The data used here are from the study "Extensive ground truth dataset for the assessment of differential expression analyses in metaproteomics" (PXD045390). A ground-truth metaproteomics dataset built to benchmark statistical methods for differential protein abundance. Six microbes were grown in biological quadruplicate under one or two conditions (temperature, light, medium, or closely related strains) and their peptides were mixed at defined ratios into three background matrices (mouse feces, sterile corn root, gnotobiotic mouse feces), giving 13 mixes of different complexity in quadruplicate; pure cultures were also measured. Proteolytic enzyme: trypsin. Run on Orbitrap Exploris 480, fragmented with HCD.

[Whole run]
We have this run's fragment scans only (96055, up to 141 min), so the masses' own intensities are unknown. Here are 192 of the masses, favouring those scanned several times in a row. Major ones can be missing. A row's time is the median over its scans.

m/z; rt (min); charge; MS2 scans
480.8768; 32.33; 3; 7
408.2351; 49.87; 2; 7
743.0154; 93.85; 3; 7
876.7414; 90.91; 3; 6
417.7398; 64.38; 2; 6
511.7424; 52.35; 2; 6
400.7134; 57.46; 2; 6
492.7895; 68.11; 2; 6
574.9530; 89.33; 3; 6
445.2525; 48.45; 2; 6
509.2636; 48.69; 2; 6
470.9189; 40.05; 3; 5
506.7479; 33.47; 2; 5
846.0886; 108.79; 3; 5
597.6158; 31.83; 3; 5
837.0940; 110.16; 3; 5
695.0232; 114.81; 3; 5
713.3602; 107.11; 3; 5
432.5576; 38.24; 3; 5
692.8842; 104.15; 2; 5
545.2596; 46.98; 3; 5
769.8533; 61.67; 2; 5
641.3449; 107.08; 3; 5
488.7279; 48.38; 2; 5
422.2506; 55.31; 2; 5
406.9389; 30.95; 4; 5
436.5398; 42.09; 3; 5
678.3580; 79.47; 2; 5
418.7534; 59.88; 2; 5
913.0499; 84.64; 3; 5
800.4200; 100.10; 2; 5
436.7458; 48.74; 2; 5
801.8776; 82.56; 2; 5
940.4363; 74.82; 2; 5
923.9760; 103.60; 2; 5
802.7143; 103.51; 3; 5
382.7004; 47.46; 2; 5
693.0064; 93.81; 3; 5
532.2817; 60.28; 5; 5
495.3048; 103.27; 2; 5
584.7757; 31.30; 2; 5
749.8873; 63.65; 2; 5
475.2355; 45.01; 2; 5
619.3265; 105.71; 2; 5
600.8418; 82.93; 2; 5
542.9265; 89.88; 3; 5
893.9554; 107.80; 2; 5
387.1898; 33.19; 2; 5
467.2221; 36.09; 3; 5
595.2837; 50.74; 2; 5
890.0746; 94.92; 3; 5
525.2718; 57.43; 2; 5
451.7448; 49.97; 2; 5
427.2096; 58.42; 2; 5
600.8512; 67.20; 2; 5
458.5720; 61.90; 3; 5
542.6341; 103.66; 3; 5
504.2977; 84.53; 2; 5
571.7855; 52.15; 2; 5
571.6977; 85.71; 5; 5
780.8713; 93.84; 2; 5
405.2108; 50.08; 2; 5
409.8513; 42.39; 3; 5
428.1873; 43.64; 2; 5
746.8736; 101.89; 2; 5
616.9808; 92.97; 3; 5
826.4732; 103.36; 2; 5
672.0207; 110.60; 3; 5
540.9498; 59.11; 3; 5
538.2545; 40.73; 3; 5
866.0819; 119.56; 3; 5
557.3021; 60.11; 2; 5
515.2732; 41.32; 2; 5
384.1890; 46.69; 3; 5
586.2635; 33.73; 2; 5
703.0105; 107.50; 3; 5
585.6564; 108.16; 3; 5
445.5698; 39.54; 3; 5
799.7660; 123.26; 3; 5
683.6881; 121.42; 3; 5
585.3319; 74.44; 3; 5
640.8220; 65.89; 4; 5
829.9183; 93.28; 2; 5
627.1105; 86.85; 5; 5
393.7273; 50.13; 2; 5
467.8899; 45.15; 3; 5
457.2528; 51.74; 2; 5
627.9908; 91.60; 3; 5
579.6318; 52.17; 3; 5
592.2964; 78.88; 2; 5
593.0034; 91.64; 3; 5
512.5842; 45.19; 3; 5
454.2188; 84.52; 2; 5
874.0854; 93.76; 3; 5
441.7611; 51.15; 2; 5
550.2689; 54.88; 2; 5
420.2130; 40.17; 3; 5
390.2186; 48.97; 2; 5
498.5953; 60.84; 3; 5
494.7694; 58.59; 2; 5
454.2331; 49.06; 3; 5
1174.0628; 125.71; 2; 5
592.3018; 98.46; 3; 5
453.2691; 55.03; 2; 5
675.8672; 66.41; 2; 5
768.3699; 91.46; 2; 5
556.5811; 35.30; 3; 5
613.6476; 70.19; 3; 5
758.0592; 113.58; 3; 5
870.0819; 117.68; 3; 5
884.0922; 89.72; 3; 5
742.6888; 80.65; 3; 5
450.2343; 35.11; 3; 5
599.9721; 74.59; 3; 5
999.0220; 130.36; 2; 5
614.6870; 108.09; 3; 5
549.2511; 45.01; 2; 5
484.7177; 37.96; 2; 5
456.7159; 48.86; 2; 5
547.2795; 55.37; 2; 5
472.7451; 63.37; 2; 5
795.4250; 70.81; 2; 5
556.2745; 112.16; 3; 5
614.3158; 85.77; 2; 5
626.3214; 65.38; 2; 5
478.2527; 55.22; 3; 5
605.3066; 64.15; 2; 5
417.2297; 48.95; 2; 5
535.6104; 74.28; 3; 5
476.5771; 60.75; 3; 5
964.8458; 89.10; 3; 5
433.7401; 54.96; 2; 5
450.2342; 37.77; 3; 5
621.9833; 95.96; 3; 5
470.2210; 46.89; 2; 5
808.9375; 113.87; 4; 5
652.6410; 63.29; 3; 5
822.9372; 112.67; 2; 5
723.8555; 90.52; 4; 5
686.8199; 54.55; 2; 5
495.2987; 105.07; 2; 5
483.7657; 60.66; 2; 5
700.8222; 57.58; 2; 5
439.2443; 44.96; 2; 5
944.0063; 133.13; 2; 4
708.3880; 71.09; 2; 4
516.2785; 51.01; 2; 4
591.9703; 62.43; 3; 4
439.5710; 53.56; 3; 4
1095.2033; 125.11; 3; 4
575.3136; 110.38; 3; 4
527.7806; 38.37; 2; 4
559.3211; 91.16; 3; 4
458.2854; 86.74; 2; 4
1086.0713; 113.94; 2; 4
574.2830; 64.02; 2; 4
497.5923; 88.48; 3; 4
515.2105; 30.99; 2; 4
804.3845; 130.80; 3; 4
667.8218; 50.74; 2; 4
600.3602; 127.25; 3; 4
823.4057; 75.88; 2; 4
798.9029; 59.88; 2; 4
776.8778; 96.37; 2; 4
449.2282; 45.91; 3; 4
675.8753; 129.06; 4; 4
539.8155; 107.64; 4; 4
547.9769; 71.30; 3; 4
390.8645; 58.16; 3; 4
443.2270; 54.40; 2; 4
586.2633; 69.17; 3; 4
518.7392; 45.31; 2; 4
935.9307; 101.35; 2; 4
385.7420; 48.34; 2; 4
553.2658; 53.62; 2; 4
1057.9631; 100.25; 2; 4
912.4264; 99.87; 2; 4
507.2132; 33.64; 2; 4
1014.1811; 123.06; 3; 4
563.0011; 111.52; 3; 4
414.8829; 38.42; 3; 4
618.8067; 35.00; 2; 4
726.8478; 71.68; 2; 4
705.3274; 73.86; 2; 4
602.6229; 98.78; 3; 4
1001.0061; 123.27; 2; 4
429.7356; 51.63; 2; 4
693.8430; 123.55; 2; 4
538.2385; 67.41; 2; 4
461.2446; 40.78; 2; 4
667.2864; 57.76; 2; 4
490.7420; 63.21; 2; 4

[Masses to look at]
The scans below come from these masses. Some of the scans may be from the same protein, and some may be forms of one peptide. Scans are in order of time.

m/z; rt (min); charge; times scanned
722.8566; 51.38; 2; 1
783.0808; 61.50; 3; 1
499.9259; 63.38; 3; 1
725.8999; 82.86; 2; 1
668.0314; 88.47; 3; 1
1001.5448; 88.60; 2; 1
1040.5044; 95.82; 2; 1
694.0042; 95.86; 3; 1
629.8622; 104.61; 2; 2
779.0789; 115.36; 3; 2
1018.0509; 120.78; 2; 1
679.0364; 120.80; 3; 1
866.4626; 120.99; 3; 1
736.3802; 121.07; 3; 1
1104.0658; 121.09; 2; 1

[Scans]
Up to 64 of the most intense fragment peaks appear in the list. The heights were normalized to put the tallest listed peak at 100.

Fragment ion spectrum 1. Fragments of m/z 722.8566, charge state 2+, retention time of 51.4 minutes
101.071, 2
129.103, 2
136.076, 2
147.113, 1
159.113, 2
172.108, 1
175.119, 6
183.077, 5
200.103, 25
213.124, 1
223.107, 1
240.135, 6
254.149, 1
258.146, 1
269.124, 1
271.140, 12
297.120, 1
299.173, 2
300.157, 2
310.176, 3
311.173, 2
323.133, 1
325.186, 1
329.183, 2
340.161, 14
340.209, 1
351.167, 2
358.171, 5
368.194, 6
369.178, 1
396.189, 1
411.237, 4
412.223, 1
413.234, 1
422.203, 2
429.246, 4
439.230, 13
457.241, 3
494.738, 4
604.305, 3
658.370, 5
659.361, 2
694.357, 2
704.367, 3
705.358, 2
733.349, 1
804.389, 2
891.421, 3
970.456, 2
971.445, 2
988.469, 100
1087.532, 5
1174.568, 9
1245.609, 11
Rank 1: AQASVPSAESNLDR
Probability correct: 99%
Not ruled out: none found
From: RND family transporter (rmeA, Q1MCG7, Rhizobium johnstonii)
Peak assignments:
ion	m/z
y1	175.119
y5	604.305
y6	733.349
y7	804.389
y8	891.421
y9	988.469
y9²⁺	494.738
y10	1087.532
y11	1174.568
y12	1245.609
b2	200.103
b3	271.140
b4	358.171
b5	457.241
y9-H2O	970.456
y9-NH3	971.445
b2-NH3	183.077
b4-H2O	340.161
b5-H2O	439.230
b8-H2O	694.357
a2	172.108
a5	429.246
int ASV-H2O	240.135
int ASV	258.146
imm(Q)	101.071

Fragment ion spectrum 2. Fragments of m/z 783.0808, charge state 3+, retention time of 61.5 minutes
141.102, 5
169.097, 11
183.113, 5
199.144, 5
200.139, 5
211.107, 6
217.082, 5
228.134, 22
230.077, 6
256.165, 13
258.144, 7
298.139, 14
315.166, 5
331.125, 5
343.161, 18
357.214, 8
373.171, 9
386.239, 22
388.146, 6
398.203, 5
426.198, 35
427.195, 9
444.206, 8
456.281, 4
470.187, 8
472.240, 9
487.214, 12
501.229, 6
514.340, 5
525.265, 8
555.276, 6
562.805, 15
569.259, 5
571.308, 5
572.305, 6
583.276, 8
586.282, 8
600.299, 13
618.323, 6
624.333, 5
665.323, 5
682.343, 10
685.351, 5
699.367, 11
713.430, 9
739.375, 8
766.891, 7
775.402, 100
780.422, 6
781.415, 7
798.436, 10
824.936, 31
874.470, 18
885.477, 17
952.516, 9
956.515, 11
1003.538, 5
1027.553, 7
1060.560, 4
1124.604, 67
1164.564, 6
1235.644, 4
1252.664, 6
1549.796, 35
Rank 1: INDTGVVVPAEQPAAGDAQKPAAK
Probability correct: 99%
Not ruled out: none found
From: RND family transporter (rmeA, Q1MCG7, Rhizobium johnstonii)
Peak assignments:
ion	m/z
y4	386.239
y5	514.340
y7	713.430
y9	885.477
y10	956.515
y11	1027.553
y12	1124.604
y12²⁺	562.805
y13	1252.664
y16	1549.796
y16²⁺	775.402
y17²⁺	824.936
y18²⁺	874.470
y20²⁺	952.516
y22²⁺	1060.560
b2	228.134
b3	343.161
b4	444.206
b5	501.229
b6	600.299
b7	699.367
b8	798.436
y13-NH3	1235.644
y13-NH3²⁺	618.323
y16-NH3²⁺	766.891
b2-NH3	211.107
b4-H2O	426.198
b6-NH3	583.276
b7-NH3	682.343
b8-H2O	780.422
b8-NH3	781.415
a2	200.139
a3	315.166
a6	572.305
int PA-CO	141.102
int PA	169.097
int VV	199.144
int DT	217.082
int ND	230.077
int GVV	256.165
int TGV	258.144
int PAE	298.139
int NDT	331.125
int TGVV	357.214
int DTGV	373.171
int NDTG	388.146

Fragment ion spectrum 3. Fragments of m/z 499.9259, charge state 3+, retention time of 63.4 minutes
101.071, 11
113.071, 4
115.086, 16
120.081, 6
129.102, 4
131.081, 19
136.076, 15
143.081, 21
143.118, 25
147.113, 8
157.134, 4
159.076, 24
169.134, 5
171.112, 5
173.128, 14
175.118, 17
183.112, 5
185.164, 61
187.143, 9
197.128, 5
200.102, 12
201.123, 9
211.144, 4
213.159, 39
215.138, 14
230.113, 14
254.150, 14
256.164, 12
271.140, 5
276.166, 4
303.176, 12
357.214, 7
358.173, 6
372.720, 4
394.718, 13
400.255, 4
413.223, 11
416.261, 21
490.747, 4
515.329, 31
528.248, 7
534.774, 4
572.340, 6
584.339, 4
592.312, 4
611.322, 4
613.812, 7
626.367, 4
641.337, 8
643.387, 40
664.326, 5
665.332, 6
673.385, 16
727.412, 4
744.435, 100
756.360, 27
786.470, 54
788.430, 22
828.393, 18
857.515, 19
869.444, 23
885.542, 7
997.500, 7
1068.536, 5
Rank 1: ASLSAAQIDLDHTR
Probability correct: 99%
Not ruled out: none found
From: RND family transporter (rmeA, Q1MCG7, Rhizobium johnstonii)
Peak assignments:
ion	m/z
y1	175.118
y2	276.166
y3	413.223
y4	528.248
y5	641.337
y6	756.360
y7	869.444
y8	997.500
y9	1068.536
y9²⁺	534.774
y11²⁺	613.812
b2	159.076
y8-NH3²⁺	490.747
b3-H2O	254.150
a2	131.081
int SAA	230.113
int AAQ	271.140
int SAAQ	358.173
imm(Q)	101.071
Probable co-eluting peptide: AAITQVLQR [z=2] - b2 143.081, b3 256.164, y2 303.176, b4 357.214, y3 416.261, y4 515.329, b6 584.339, y5 643.387, y6 744.435, y7 857.515

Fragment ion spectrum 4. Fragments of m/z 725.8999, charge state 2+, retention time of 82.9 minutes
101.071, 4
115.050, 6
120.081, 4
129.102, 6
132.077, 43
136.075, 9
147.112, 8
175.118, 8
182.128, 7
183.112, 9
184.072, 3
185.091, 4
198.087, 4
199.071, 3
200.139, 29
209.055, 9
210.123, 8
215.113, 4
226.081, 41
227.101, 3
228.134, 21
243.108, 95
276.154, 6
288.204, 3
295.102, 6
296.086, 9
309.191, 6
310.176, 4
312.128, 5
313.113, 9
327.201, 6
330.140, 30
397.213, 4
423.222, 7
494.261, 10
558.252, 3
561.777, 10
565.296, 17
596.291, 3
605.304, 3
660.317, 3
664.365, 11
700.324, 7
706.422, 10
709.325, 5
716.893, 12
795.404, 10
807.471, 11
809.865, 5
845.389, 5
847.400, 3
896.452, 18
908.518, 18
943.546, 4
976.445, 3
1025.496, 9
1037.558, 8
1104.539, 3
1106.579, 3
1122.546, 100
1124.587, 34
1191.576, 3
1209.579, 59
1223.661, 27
Rank 1: QVVSETTGTFIIR
Probability correct: 99%
Not ruled out: none found
From: RND family transporter (rmeA, Q1MCG7, Rhizobium johnstonii)
Peak assignments:
ion	m/z
y1	175.118
y2	288.204
y6	706.422
y7	807.471
y8	908.518
y9	1037.558
y10	1124.587
y11	1223.661
b2	228.134
b3	327.201
y10-H2O	1106.579
b2-H2O	210.123
b3-H2O	309.191
b3-NH3	310.176
a1	101.071
a2	200.139
precursor-H2O²⁺	716.893
imm(F)	120.081
Probable co-eluting peptide: NQSPETMVAAFEK [z=2] - y1 147.112, b2 243.108, y2 276.154, b3 330.140, y3 423.222, y4 494.261, y5 565.296, y6 664.365, y7 795.404, y8 896.452, y9 1025.496, y10 1122.546, y11 1209.579

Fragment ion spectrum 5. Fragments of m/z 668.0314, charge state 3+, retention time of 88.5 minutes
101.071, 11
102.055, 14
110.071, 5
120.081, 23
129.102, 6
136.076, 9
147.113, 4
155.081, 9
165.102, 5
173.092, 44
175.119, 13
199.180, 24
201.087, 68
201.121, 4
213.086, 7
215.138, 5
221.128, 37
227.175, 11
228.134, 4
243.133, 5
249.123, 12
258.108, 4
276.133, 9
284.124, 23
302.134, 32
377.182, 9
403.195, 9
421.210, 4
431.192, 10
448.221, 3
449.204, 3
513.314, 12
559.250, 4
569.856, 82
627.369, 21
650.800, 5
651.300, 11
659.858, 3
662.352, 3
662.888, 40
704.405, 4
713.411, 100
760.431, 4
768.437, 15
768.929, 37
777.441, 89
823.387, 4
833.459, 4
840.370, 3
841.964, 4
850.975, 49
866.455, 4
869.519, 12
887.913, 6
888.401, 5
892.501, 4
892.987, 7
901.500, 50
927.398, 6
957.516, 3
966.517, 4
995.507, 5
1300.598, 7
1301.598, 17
Rank 1: AETFQTADIRPQVSGLIR
Probability correct: 99%
Not ruled out: none found
From: RND family transporter (rmeA, Q1MCG7, Rhizobium johnstonii)
Peak assignments:
ion	m/z
y1	175.119
y8	869.519
y9²⁺	513.314
y10²⁺	569.856
y11²⁺	627.369
y12²⁺	662.888
y13²⁺	713.411
y14²⁺	777.441
y15²⁺	850.975
y16²⁺	901.500
b2	201.087
b3	302.134
b4	449.204
y13-H2O²⁺	704.405
y14-H2O²⁺	768.437
y14-NH3²⁺	768.929
y15-H2O²⁺	841.964
y16-H2O²⁺	892.501
y16-NH3²⁺	892.987
b3-H2O	284.124
b4-H2O	431.192
b5-H2O	559.250
a2	173.092
a4	421.210
precursor-NH3³⁺	662.352
int LI-CO	199.180
int TF-CO	221.128
int LI	227.175
int QV	228.134
int TF	249.123
int FQ	276.133
int TFQ	377.182
int FQTA	448.221
imm(Q)	101.071
imm(E)	102.055
imm(F)	120.081

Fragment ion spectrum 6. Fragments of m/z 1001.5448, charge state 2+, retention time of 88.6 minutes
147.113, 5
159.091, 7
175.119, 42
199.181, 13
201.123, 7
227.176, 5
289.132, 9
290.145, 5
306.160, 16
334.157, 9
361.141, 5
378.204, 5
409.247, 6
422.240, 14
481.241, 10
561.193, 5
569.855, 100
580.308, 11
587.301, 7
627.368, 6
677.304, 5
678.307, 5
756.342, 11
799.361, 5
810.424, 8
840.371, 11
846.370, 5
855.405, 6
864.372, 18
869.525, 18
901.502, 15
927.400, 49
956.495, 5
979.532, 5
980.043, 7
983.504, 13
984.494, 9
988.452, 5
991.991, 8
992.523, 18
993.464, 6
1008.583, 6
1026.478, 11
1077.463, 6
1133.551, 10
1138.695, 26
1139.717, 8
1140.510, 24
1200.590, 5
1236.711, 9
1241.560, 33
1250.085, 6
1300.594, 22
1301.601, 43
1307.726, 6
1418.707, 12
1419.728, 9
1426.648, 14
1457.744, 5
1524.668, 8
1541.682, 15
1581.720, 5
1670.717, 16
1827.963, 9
The same neutral mass as scan 5, at another charge and at about the same time. The peaks in common include scan 5's y1, y8, y10²⁺, y11²⁺ and y16²⁺.
Rank 1: AETFQTADIRPQVSGLIR
Probability correct: 90%
Not ruled out: none found
From: RND family transporter (rmeA, Q1MCG7, Rhizobium johnstonii)
Peak assignments:
ion	m/z
y1	175.119
y8	869.525
y10	1138.695
y10²⁺	569.855
y11²⁺	627.368
y16²⁺	901.502
b6	678.307
b8	864.372
b10	1133.551
b13	1457.744
b17	1827.963
y9-NH3	1008.583
y11-NH3	1236.711
y12-NH3	1307.726
b8-H2O	846.370
precursor-H2O²⁺	992.523
Probable co-eluting peptide: WFEDGQTNVSYNC(+57.02)IDR [z=2] - y2 290.145, b2 334.157, y5 677.304, y6 840.371, y7 927.400, b9 1077.463, y9 1140.510, y10 1241.560, y14 1670.717

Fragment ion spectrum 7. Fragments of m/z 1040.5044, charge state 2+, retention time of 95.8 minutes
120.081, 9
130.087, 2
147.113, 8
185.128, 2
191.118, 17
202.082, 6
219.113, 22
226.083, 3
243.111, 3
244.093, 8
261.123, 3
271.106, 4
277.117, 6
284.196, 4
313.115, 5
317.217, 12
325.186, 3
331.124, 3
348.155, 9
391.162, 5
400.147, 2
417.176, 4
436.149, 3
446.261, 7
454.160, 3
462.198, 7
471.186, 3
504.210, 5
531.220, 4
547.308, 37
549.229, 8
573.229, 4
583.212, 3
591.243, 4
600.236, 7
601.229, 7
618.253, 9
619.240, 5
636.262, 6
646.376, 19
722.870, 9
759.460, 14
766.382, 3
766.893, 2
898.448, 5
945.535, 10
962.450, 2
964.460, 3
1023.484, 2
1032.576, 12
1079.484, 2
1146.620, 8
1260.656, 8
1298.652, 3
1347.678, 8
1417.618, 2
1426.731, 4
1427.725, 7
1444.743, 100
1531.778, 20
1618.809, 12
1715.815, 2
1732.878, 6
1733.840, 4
Rank 1: AFENSSPSNNSWLVTEGIK
Probability correct: 99%
Not ruled out: none found
From: RND family transporter (rmeA, Q1MCG7, Rhizobium johnstonii)
Peak assignments:
ion	m/z
y1	147.113
y3	317.217
y4	446.261
y5	547.308
y6	646.376
y7	759.460
y8	945.535
y9	1032.576
y10	1146.620
y11	1260.656
y12	1347.678
y13	1444.743
y13²⁺	722.870
y14	1531.778
y15	1618.809
b2	219.113
b3	348.155
b4	462.198
b5	549.229
b6	636.262
y1-NH3	130.087
y13-H2O	1426.731
y13-NH3	1427.725
y16-NH3	1715.815
b5-H2O	531.220
b6-H2O	618.253
b6-NH3	619.240
a2	191.118
int NS	202.082
int EN-H2O	226.083
int EN	244.093
int FE	277.117
int ENS-H2O	313.115
int ENS	331.124
int FEN	391.162
imm(F)	120.081

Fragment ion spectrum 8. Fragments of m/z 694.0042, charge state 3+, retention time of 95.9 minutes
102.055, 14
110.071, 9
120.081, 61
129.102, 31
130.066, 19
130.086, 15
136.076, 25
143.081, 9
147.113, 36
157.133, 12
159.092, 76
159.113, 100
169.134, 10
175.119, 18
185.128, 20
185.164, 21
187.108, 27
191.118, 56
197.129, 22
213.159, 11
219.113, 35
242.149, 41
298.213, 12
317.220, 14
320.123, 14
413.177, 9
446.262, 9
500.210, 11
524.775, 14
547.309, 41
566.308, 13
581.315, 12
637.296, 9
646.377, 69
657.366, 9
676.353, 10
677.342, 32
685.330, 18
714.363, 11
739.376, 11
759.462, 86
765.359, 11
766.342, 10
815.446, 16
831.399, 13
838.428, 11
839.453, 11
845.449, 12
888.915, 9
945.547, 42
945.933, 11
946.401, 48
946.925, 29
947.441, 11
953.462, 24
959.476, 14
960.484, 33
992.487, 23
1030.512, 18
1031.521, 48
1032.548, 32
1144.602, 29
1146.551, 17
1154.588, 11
The same neutral mass as scan 7, in a different charge state and at about the same time. Recurring here: scan 7's b2, y1, y3, y4, y5, y6, y7 and y8.
Rank 1: AFENSSPSNNSWLVTEGIK
Probability correct: 90%
Not ruled out: none found
From: RND family transporter (rmeA, Q1MCG7, Rhizobium johnstonii)
Peak assignments:
ion	m/z
y1	147.113
y3	317.220
y3²⁺	159.113
y4	446.262
y5	547.309
y6	646.377
y7	759.462
y8	945.547
b2	219.113
y1-H2O	129.102
y1-NH3	130.086
y13-NH3²⁺	714.363
a2	191.118
int LV-CO	185.164
int LV	213.159
int PSNN	413.177
int PSNNS	500.210
imm(E)	102.055
imm(F)	120.081
imm(W)	159.092

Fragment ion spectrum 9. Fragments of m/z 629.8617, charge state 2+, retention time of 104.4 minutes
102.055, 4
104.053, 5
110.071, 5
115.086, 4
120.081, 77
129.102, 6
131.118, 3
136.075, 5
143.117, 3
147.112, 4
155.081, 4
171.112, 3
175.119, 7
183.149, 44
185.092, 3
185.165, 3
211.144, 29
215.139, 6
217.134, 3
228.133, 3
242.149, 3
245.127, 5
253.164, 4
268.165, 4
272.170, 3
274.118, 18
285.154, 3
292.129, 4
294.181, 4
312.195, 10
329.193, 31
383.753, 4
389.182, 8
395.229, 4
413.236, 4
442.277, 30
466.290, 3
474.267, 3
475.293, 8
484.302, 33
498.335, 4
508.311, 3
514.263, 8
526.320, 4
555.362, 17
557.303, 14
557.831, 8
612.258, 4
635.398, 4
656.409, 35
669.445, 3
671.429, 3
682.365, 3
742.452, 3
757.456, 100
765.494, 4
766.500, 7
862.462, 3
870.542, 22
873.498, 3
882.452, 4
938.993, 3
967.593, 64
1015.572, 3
Rank 1: GSFPITTILPGR
Probability correct: 99%
Not ruled out: none found
From: RND family transporter (rmeA, Q1MCG7, Rhizobium johnstonii)
Peak assignments:
ion	m/z
y1	175.119
y3	329.193
y4	442.277
y5	555.362
y6	656.409
y7	757.456
y8	870.542
y9	967.593
y9²⁺	484.302
y10²⁺	557.831
b3	292.129
b4	389.182
y9-H2O²⁺	475.293
b3-H2O	274.118
int PG	155.081
int PI-CO	183.149
int PI	211.144
int IT	215.139
int FP-CO	217.134
int FP	245.127
int LPG	268.165
int PITTI	526.320
imm(F)	120.081

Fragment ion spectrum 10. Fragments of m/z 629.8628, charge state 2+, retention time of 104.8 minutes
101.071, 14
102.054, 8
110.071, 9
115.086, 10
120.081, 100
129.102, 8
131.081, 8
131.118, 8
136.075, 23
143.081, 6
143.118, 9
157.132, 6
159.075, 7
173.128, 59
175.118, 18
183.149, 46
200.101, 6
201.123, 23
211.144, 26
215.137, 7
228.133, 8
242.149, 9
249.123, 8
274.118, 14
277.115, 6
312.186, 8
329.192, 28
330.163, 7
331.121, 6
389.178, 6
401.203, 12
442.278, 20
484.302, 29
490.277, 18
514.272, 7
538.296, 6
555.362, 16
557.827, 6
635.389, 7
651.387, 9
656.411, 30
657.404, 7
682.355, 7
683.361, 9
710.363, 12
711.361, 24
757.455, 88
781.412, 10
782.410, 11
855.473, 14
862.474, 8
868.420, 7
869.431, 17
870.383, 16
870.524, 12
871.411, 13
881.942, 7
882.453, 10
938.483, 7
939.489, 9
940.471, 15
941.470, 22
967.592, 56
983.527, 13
Same precursor as scan 9 and at about the same time. Shared peaks include that scan's y4, y5, y6, y7, y8, y9, y9²⁺ and y10²⁺.
Rank 1: GSFPITTILPGR
Probability correct: 99%
Not ruled out: none found
From: RND family transporter (rmeA, Q1MCG7, Rhizobium johnstonii)
Peak assignments:
ion	m/z
y1	175.118
y3	329.192
y4	442.278
y5	555.362
y6	656.411
y7	757.455
y8	870.524
y9	967.592
y9²⁺	484.302
y10²⁺	557.827
b4	389.178
b3-H2O	274.118
int PI-CO	183.149
int PI	211.144
int IT	215.137
imm(F)	120.081

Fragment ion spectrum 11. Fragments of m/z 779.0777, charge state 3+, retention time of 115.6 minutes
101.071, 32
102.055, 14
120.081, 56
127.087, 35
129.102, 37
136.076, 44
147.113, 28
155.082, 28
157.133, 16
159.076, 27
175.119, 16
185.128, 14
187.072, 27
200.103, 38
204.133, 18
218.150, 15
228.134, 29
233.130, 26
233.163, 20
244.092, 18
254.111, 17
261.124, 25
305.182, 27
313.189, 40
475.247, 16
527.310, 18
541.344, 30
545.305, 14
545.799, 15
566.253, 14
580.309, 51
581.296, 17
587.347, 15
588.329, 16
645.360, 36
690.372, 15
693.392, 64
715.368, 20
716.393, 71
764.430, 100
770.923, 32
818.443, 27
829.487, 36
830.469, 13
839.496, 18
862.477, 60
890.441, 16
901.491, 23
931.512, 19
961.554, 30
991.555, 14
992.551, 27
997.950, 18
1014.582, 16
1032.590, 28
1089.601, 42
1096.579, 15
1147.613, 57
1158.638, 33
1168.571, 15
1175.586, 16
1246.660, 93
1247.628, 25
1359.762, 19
Rank 1: KGDLLYQIEDAPYIAAVEQAK
Probability correct: 99%
Not ruled out: none found
From: RND family transporter (rmeA, Q1MCG7, Rhizobium johnstonii)
Peak assignments:
ion	m/z
y1	147.113
y2	218.150
y4	475.247
y6	645.360
y7	716.393
y8	829.487
y9	992.551
y10	1089.601
y10²⁺	545.305
b5	527.310
b6	690.372
b7	818.443
b8	931.512
b10	1175.586
y1-H2O	129.102
imm(Q)	101.071
imm(E)	102.055
imm(Y)	136.076

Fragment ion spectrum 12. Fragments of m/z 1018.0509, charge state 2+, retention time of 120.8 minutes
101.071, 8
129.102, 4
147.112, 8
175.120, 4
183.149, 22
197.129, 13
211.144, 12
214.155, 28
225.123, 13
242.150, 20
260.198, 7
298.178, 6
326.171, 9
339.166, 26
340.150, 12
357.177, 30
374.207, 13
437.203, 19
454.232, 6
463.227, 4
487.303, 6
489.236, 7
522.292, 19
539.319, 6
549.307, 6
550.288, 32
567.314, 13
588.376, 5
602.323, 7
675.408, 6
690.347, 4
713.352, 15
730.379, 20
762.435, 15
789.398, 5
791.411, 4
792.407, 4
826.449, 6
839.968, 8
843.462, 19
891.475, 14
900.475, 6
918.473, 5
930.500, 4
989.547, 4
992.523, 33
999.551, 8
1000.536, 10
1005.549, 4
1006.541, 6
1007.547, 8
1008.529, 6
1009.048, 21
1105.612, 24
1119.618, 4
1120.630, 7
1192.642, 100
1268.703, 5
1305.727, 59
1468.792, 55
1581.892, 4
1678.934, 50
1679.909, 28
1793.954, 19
Rank 1: QLDPIYISLTESSTNLLK
Probability correct: 99%
Not ruled out: none found
From: RND family transporter (rmeA, Q1MCG7, Rhizobium johnstonii)
Peak assignments:
ion	m/z
y1	147.112
y2	260.198
y5	588.376
y6	675.408
y7	762.435
y8	891.475
y9	992.523
y10	1105.612
y11	1192.642
y12	1305.727
y13	1468.792
y14	1581.892
y15	1678.934
y15²⁺	839.968
y16	1793.954
b2	242.150
b3	357.177
b4	454.232
b5	567.314
b6	730.379
b7	843.462
b8	930.500
y1-H2O	129.102
b2-NH3	225.123
b3-H2O	339.166
b3-NH3	340.150
b4-NH3	437.203
b5-H2O	549.307
b5-NH3	550.288
b6-NH3	713.352
b7-NH3	826.449
a1	101.071
a2	214.155
a5	539.319
precursor-H2O²⁺	1009.048
int PI-CO	183.149
int PI	211.144
int LDP	326.171
int PIY	374.207
int DPIY	489.236

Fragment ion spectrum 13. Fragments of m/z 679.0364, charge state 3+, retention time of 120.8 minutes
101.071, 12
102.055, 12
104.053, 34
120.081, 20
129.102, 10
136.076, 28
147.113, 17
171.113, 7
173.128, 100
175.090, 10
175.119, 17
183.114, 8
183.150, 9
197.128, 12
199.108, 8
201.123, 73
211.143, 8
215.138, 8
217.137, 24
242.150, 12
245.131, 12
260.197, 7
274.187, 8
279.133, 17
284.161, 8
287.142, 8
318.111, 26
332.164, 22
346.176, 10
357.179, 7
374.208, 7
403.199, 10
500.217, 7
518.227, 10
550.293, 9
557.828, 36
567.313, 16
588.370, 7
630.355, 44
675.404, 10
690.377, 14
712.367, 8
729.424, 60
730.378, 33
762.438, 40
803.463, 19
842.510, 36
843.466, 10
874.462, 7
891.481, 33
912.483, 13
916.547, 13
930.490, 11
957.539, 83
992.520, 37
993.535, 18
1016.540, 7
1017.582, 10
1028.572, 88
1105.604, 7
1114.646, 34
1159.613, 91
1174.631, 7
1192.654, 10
Same neutral mass as scan 12, at another charge and at about the same time. Recurring here: that scan's y2, y5, y6, y7, y8, y9, y10 and y11.
Rank 1: QLDPIYISLTESSTNLLK
Probability correct: 99%
Not ruled out: none found
From: RND family transporter (rmeA, Q1MCG7, Rhizobium johnstonii)
Peak assignments:
ion	m/z
y1	147.113
y2	260.197
y5	588.370
y6	675.404
y7	762.438
y8	891.481
y9	992.520
y10	1105.604
y11	1192.654
b2	242.150
b3	357.179
b5	567.313
b6	730.378
b7	843.466
b8	930.490
y1-H2O	129.102
y8-NH3	874.462
y11-H2O	1174.631
b5-NH3	550.293
b6-H2O	712.367
b8-H2O	912.483
a1	101.071
int PIY	374.208
imm(E)	102.055
imm(Y)	136.076

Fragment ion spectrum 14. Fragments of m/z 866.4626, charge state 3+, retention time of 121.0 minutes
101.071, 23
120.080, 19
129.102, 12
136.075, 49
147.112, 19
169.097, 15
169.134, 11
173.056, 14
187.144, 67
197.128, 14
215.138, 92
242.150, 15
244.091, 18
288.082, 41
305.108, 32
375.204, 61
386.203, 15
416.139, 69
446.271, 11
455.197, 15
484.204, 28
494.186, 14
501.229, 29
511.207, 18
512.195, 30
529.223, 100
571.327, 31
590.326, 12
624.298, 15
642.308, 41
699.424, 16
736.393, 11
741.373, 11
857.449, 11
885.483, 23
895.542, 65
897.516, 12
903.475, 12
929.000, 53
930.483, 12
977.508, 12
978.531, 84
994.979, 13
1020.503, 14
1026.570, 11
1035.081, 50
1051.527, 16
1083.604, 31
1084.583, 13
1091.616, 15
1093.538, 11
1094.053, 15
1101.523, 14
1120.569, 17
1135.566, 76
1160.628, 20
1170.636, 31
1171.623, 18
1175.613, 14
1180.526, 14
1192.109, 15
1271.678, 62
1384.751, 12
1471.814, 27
Rank 1: DGDQLIVSGLQSITSGMPVKPVPMK
Probability correct: 99%
Not ruled out: none found
From: RND family transporter (rmeA, Q1MCG7, Rhizobium johnstonii)
Peak assignments:
ion	m/z
y1	147.112
y3	375.204
y5	571.327
y6	699.424
y8	895.542
y9	1026.570
y10	1083.604
y11	1170.636
y12	1271.678
y13	1384.751
y14	1471.814
y14²⁺	736.393
y17²⁺	885.483
y18²⁺	929.000
y19²⁺	978.531
y20²⁺	1035.081
y21²⁺	1091.616
b2	173.056
b3	288.082
b4	416.139
b5	529.223
b6	642.308
b7	741.373
b23²⁺	1160.628
y1-H2O	129.102
b5-H2O	511.207
b5-NH3	512.195
b6-H2O	624.298
a5	501.229
int PV-CO	169.134
int IT-CO	187.144
int PV	197.128
int IT	215.138
int QL	242.150
int DQ	244.091
int SGLQ	386.203
imm(Q)	101.071

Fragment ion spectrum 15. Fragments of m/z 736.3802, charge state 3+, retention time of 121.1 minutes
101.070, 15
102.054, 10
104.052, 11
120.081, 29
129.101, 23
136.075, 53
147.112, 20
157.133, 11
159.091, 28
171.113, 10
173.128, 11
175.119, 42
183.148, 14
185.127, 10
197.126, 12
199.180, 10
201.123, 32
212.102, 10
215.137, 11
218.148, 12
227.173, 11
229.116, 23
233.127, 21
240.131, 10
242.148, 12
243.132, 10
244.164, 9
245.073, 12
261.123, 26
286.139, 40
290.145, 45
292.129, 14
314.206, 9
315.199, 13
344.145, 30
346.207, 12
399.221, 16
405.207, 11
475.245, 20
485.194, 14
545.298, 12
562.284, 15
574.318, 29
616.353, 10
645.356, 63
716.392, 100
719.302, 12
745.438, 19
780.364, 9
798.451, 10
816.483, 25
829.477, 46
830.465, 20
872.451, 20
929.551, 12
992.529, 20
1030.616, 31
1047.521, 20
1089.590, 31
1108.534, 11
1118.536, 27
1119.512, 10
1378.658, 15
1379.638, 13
Relative to scan 11, this peptide measures about 128.09 Da lighter. Shared peaks include that scan's y2, y4, y6, y7, y8, y9, y10 and y10²⁺. Moved by the same mass: scan 11's b5 to 399.221 (b4 here), b6 to 562.284 (b5 here).
Rank 1: GDLLYQIEDAPYIAAVEQAK
Probability correct: 99%
Not ruled out: none found
From: RND family transporter (rmeA, Q1MCG7, Rhizobium johnstonii)
Peak assignments:
ion	m/z
y1	147.112
y2	218.148
y3	346.207
y4	475.245
y5	574.318
y6	645.356
y7	716.392
y8	829.477
y9	992.529
y10	1089.590
y10²⁺	545.298
b3	286.139
b4	399.221
b5	562.284
b10	1118.536
b12	1378.658
y1-H2O	129.101
y2-NH3	201.123
int IA-CO	157.133
int AV	171.113
int IA	185.127
int LL-CO	199.180
int IE-CO	215.137
int LL	227.173
int PY-CO	233.127
int QI	242.148
int IE	243.132
int ED	245.073
int PY	261.123
int YQ	292.129
imm(Q)	101.070
imm(E)	102.054
imm(Y)	136.075
Probable co-eluting peptide: DLDVTLADGVLTIK [z=2] - b2 229.116, b3 344.145, y7 745.438, y8 816.483, y10 1030.616

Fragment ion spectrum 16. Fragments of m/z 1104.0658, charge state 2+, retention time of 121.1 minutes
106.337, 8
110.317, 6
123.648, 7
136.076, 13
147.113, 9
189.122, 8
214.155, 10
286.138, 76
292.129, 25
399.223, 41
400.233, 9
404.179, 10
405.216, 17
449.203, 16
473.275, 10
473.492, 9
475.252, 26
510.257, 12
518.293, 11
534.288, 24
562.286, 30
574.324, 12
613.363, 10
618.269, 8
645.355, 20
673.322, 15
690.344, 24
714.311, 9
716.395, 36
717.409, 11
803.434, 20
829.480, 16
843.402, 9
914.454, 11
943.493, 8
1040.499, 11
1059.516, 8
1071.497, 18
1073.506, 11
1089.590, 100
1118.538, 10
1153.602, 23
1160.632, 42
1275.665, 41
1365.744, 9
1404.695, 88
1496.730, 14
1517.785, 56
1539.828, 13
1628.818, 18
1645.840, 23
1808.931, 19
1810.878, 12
Same neutral mass as scan 15, in a different charge state and at about the same time. Recurring here: scan 15's b10, y1, y4, y5, y6, y7, y8 and y10.
Rank 1: GDLLYQIEDAPYIAAVEQAK
Probability correct: 99%
Not ruled out: none found
From: RND family transporter (rmeA, Q1MCG7, Rhizobium johnstonii)
Peak assignments:
ion	m/z
y1	147.113
y4	475.252
y5	574.324
y6	645.355
y7	716.395
y8	829.480
y10	1089.590
y11	1160.632
y12	1275.665
y13	1404.695
y14	1517.785
y15	1645.840
y16	1808.931
b3	286.138
b4	399.223
b5	562.286
b6	690.344
b7	803.434
b10	1118.538
y15-NH3	1628.818
b6-NH3	673.322
b8-H2O	914.454
int YQ	292.129
int LYQ	405.216
imm(Y)	136.076

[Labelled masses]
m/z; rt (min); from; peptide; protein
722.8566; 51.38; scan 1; AQASVPSAESNLDR; rmeA
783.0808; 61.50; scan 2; INDTGVVVPAEQPAAGDAQKPAAK; rmeA
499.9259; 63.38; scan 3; ASLSAAQIDLDHTR; rmeA
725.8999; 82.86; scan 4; QVVSETTGTFIIR; rmeA
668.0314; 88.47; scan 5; AETFQTADIRPQVSGLIR; rmeA
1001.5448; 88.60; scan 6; AETFQTADIRPQVSGLIR; rmeA
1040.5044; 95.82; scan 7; AFENSSPSNNSWLVTEGIK; rmeA
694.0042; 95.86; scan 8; AFENSSPSNNSWLVTEGIK; rmeA
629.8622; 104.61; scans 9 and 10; GSFPITTILPGR; rmeA
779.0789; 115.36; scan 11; KGDLLYQIEDAPYIAAVEQAK; rmeA
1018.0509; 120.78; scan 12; QLDPIYISLTESSTNLLK; rmeA
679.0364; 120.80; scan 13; QLDPIYISLTESSTNLLK; rmeA
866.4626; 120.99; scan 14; DGDQLIVSGLQSITSGMPVKPVPMK; rmeA
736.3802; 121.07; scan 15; GDLLYQIEDAPYIAAVEQAK; rmeA
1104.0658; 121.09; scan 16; GDLLYQIEDAPYIAAVEQAK; rmeA

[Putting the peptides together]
- Scans 1, 2, 3, 4, 5, 6, 7, 8, 9, 10, 11, 12, 13, 14, 15 and 16: 11 peptides of RND family transporter (rmeA, Q1MCG7, Rhizobium johnstonii). These scans cover residues 51-80, 92-112, 118-131, 164-177, 210-227, 266-278 and 336-403 of its 403 residues.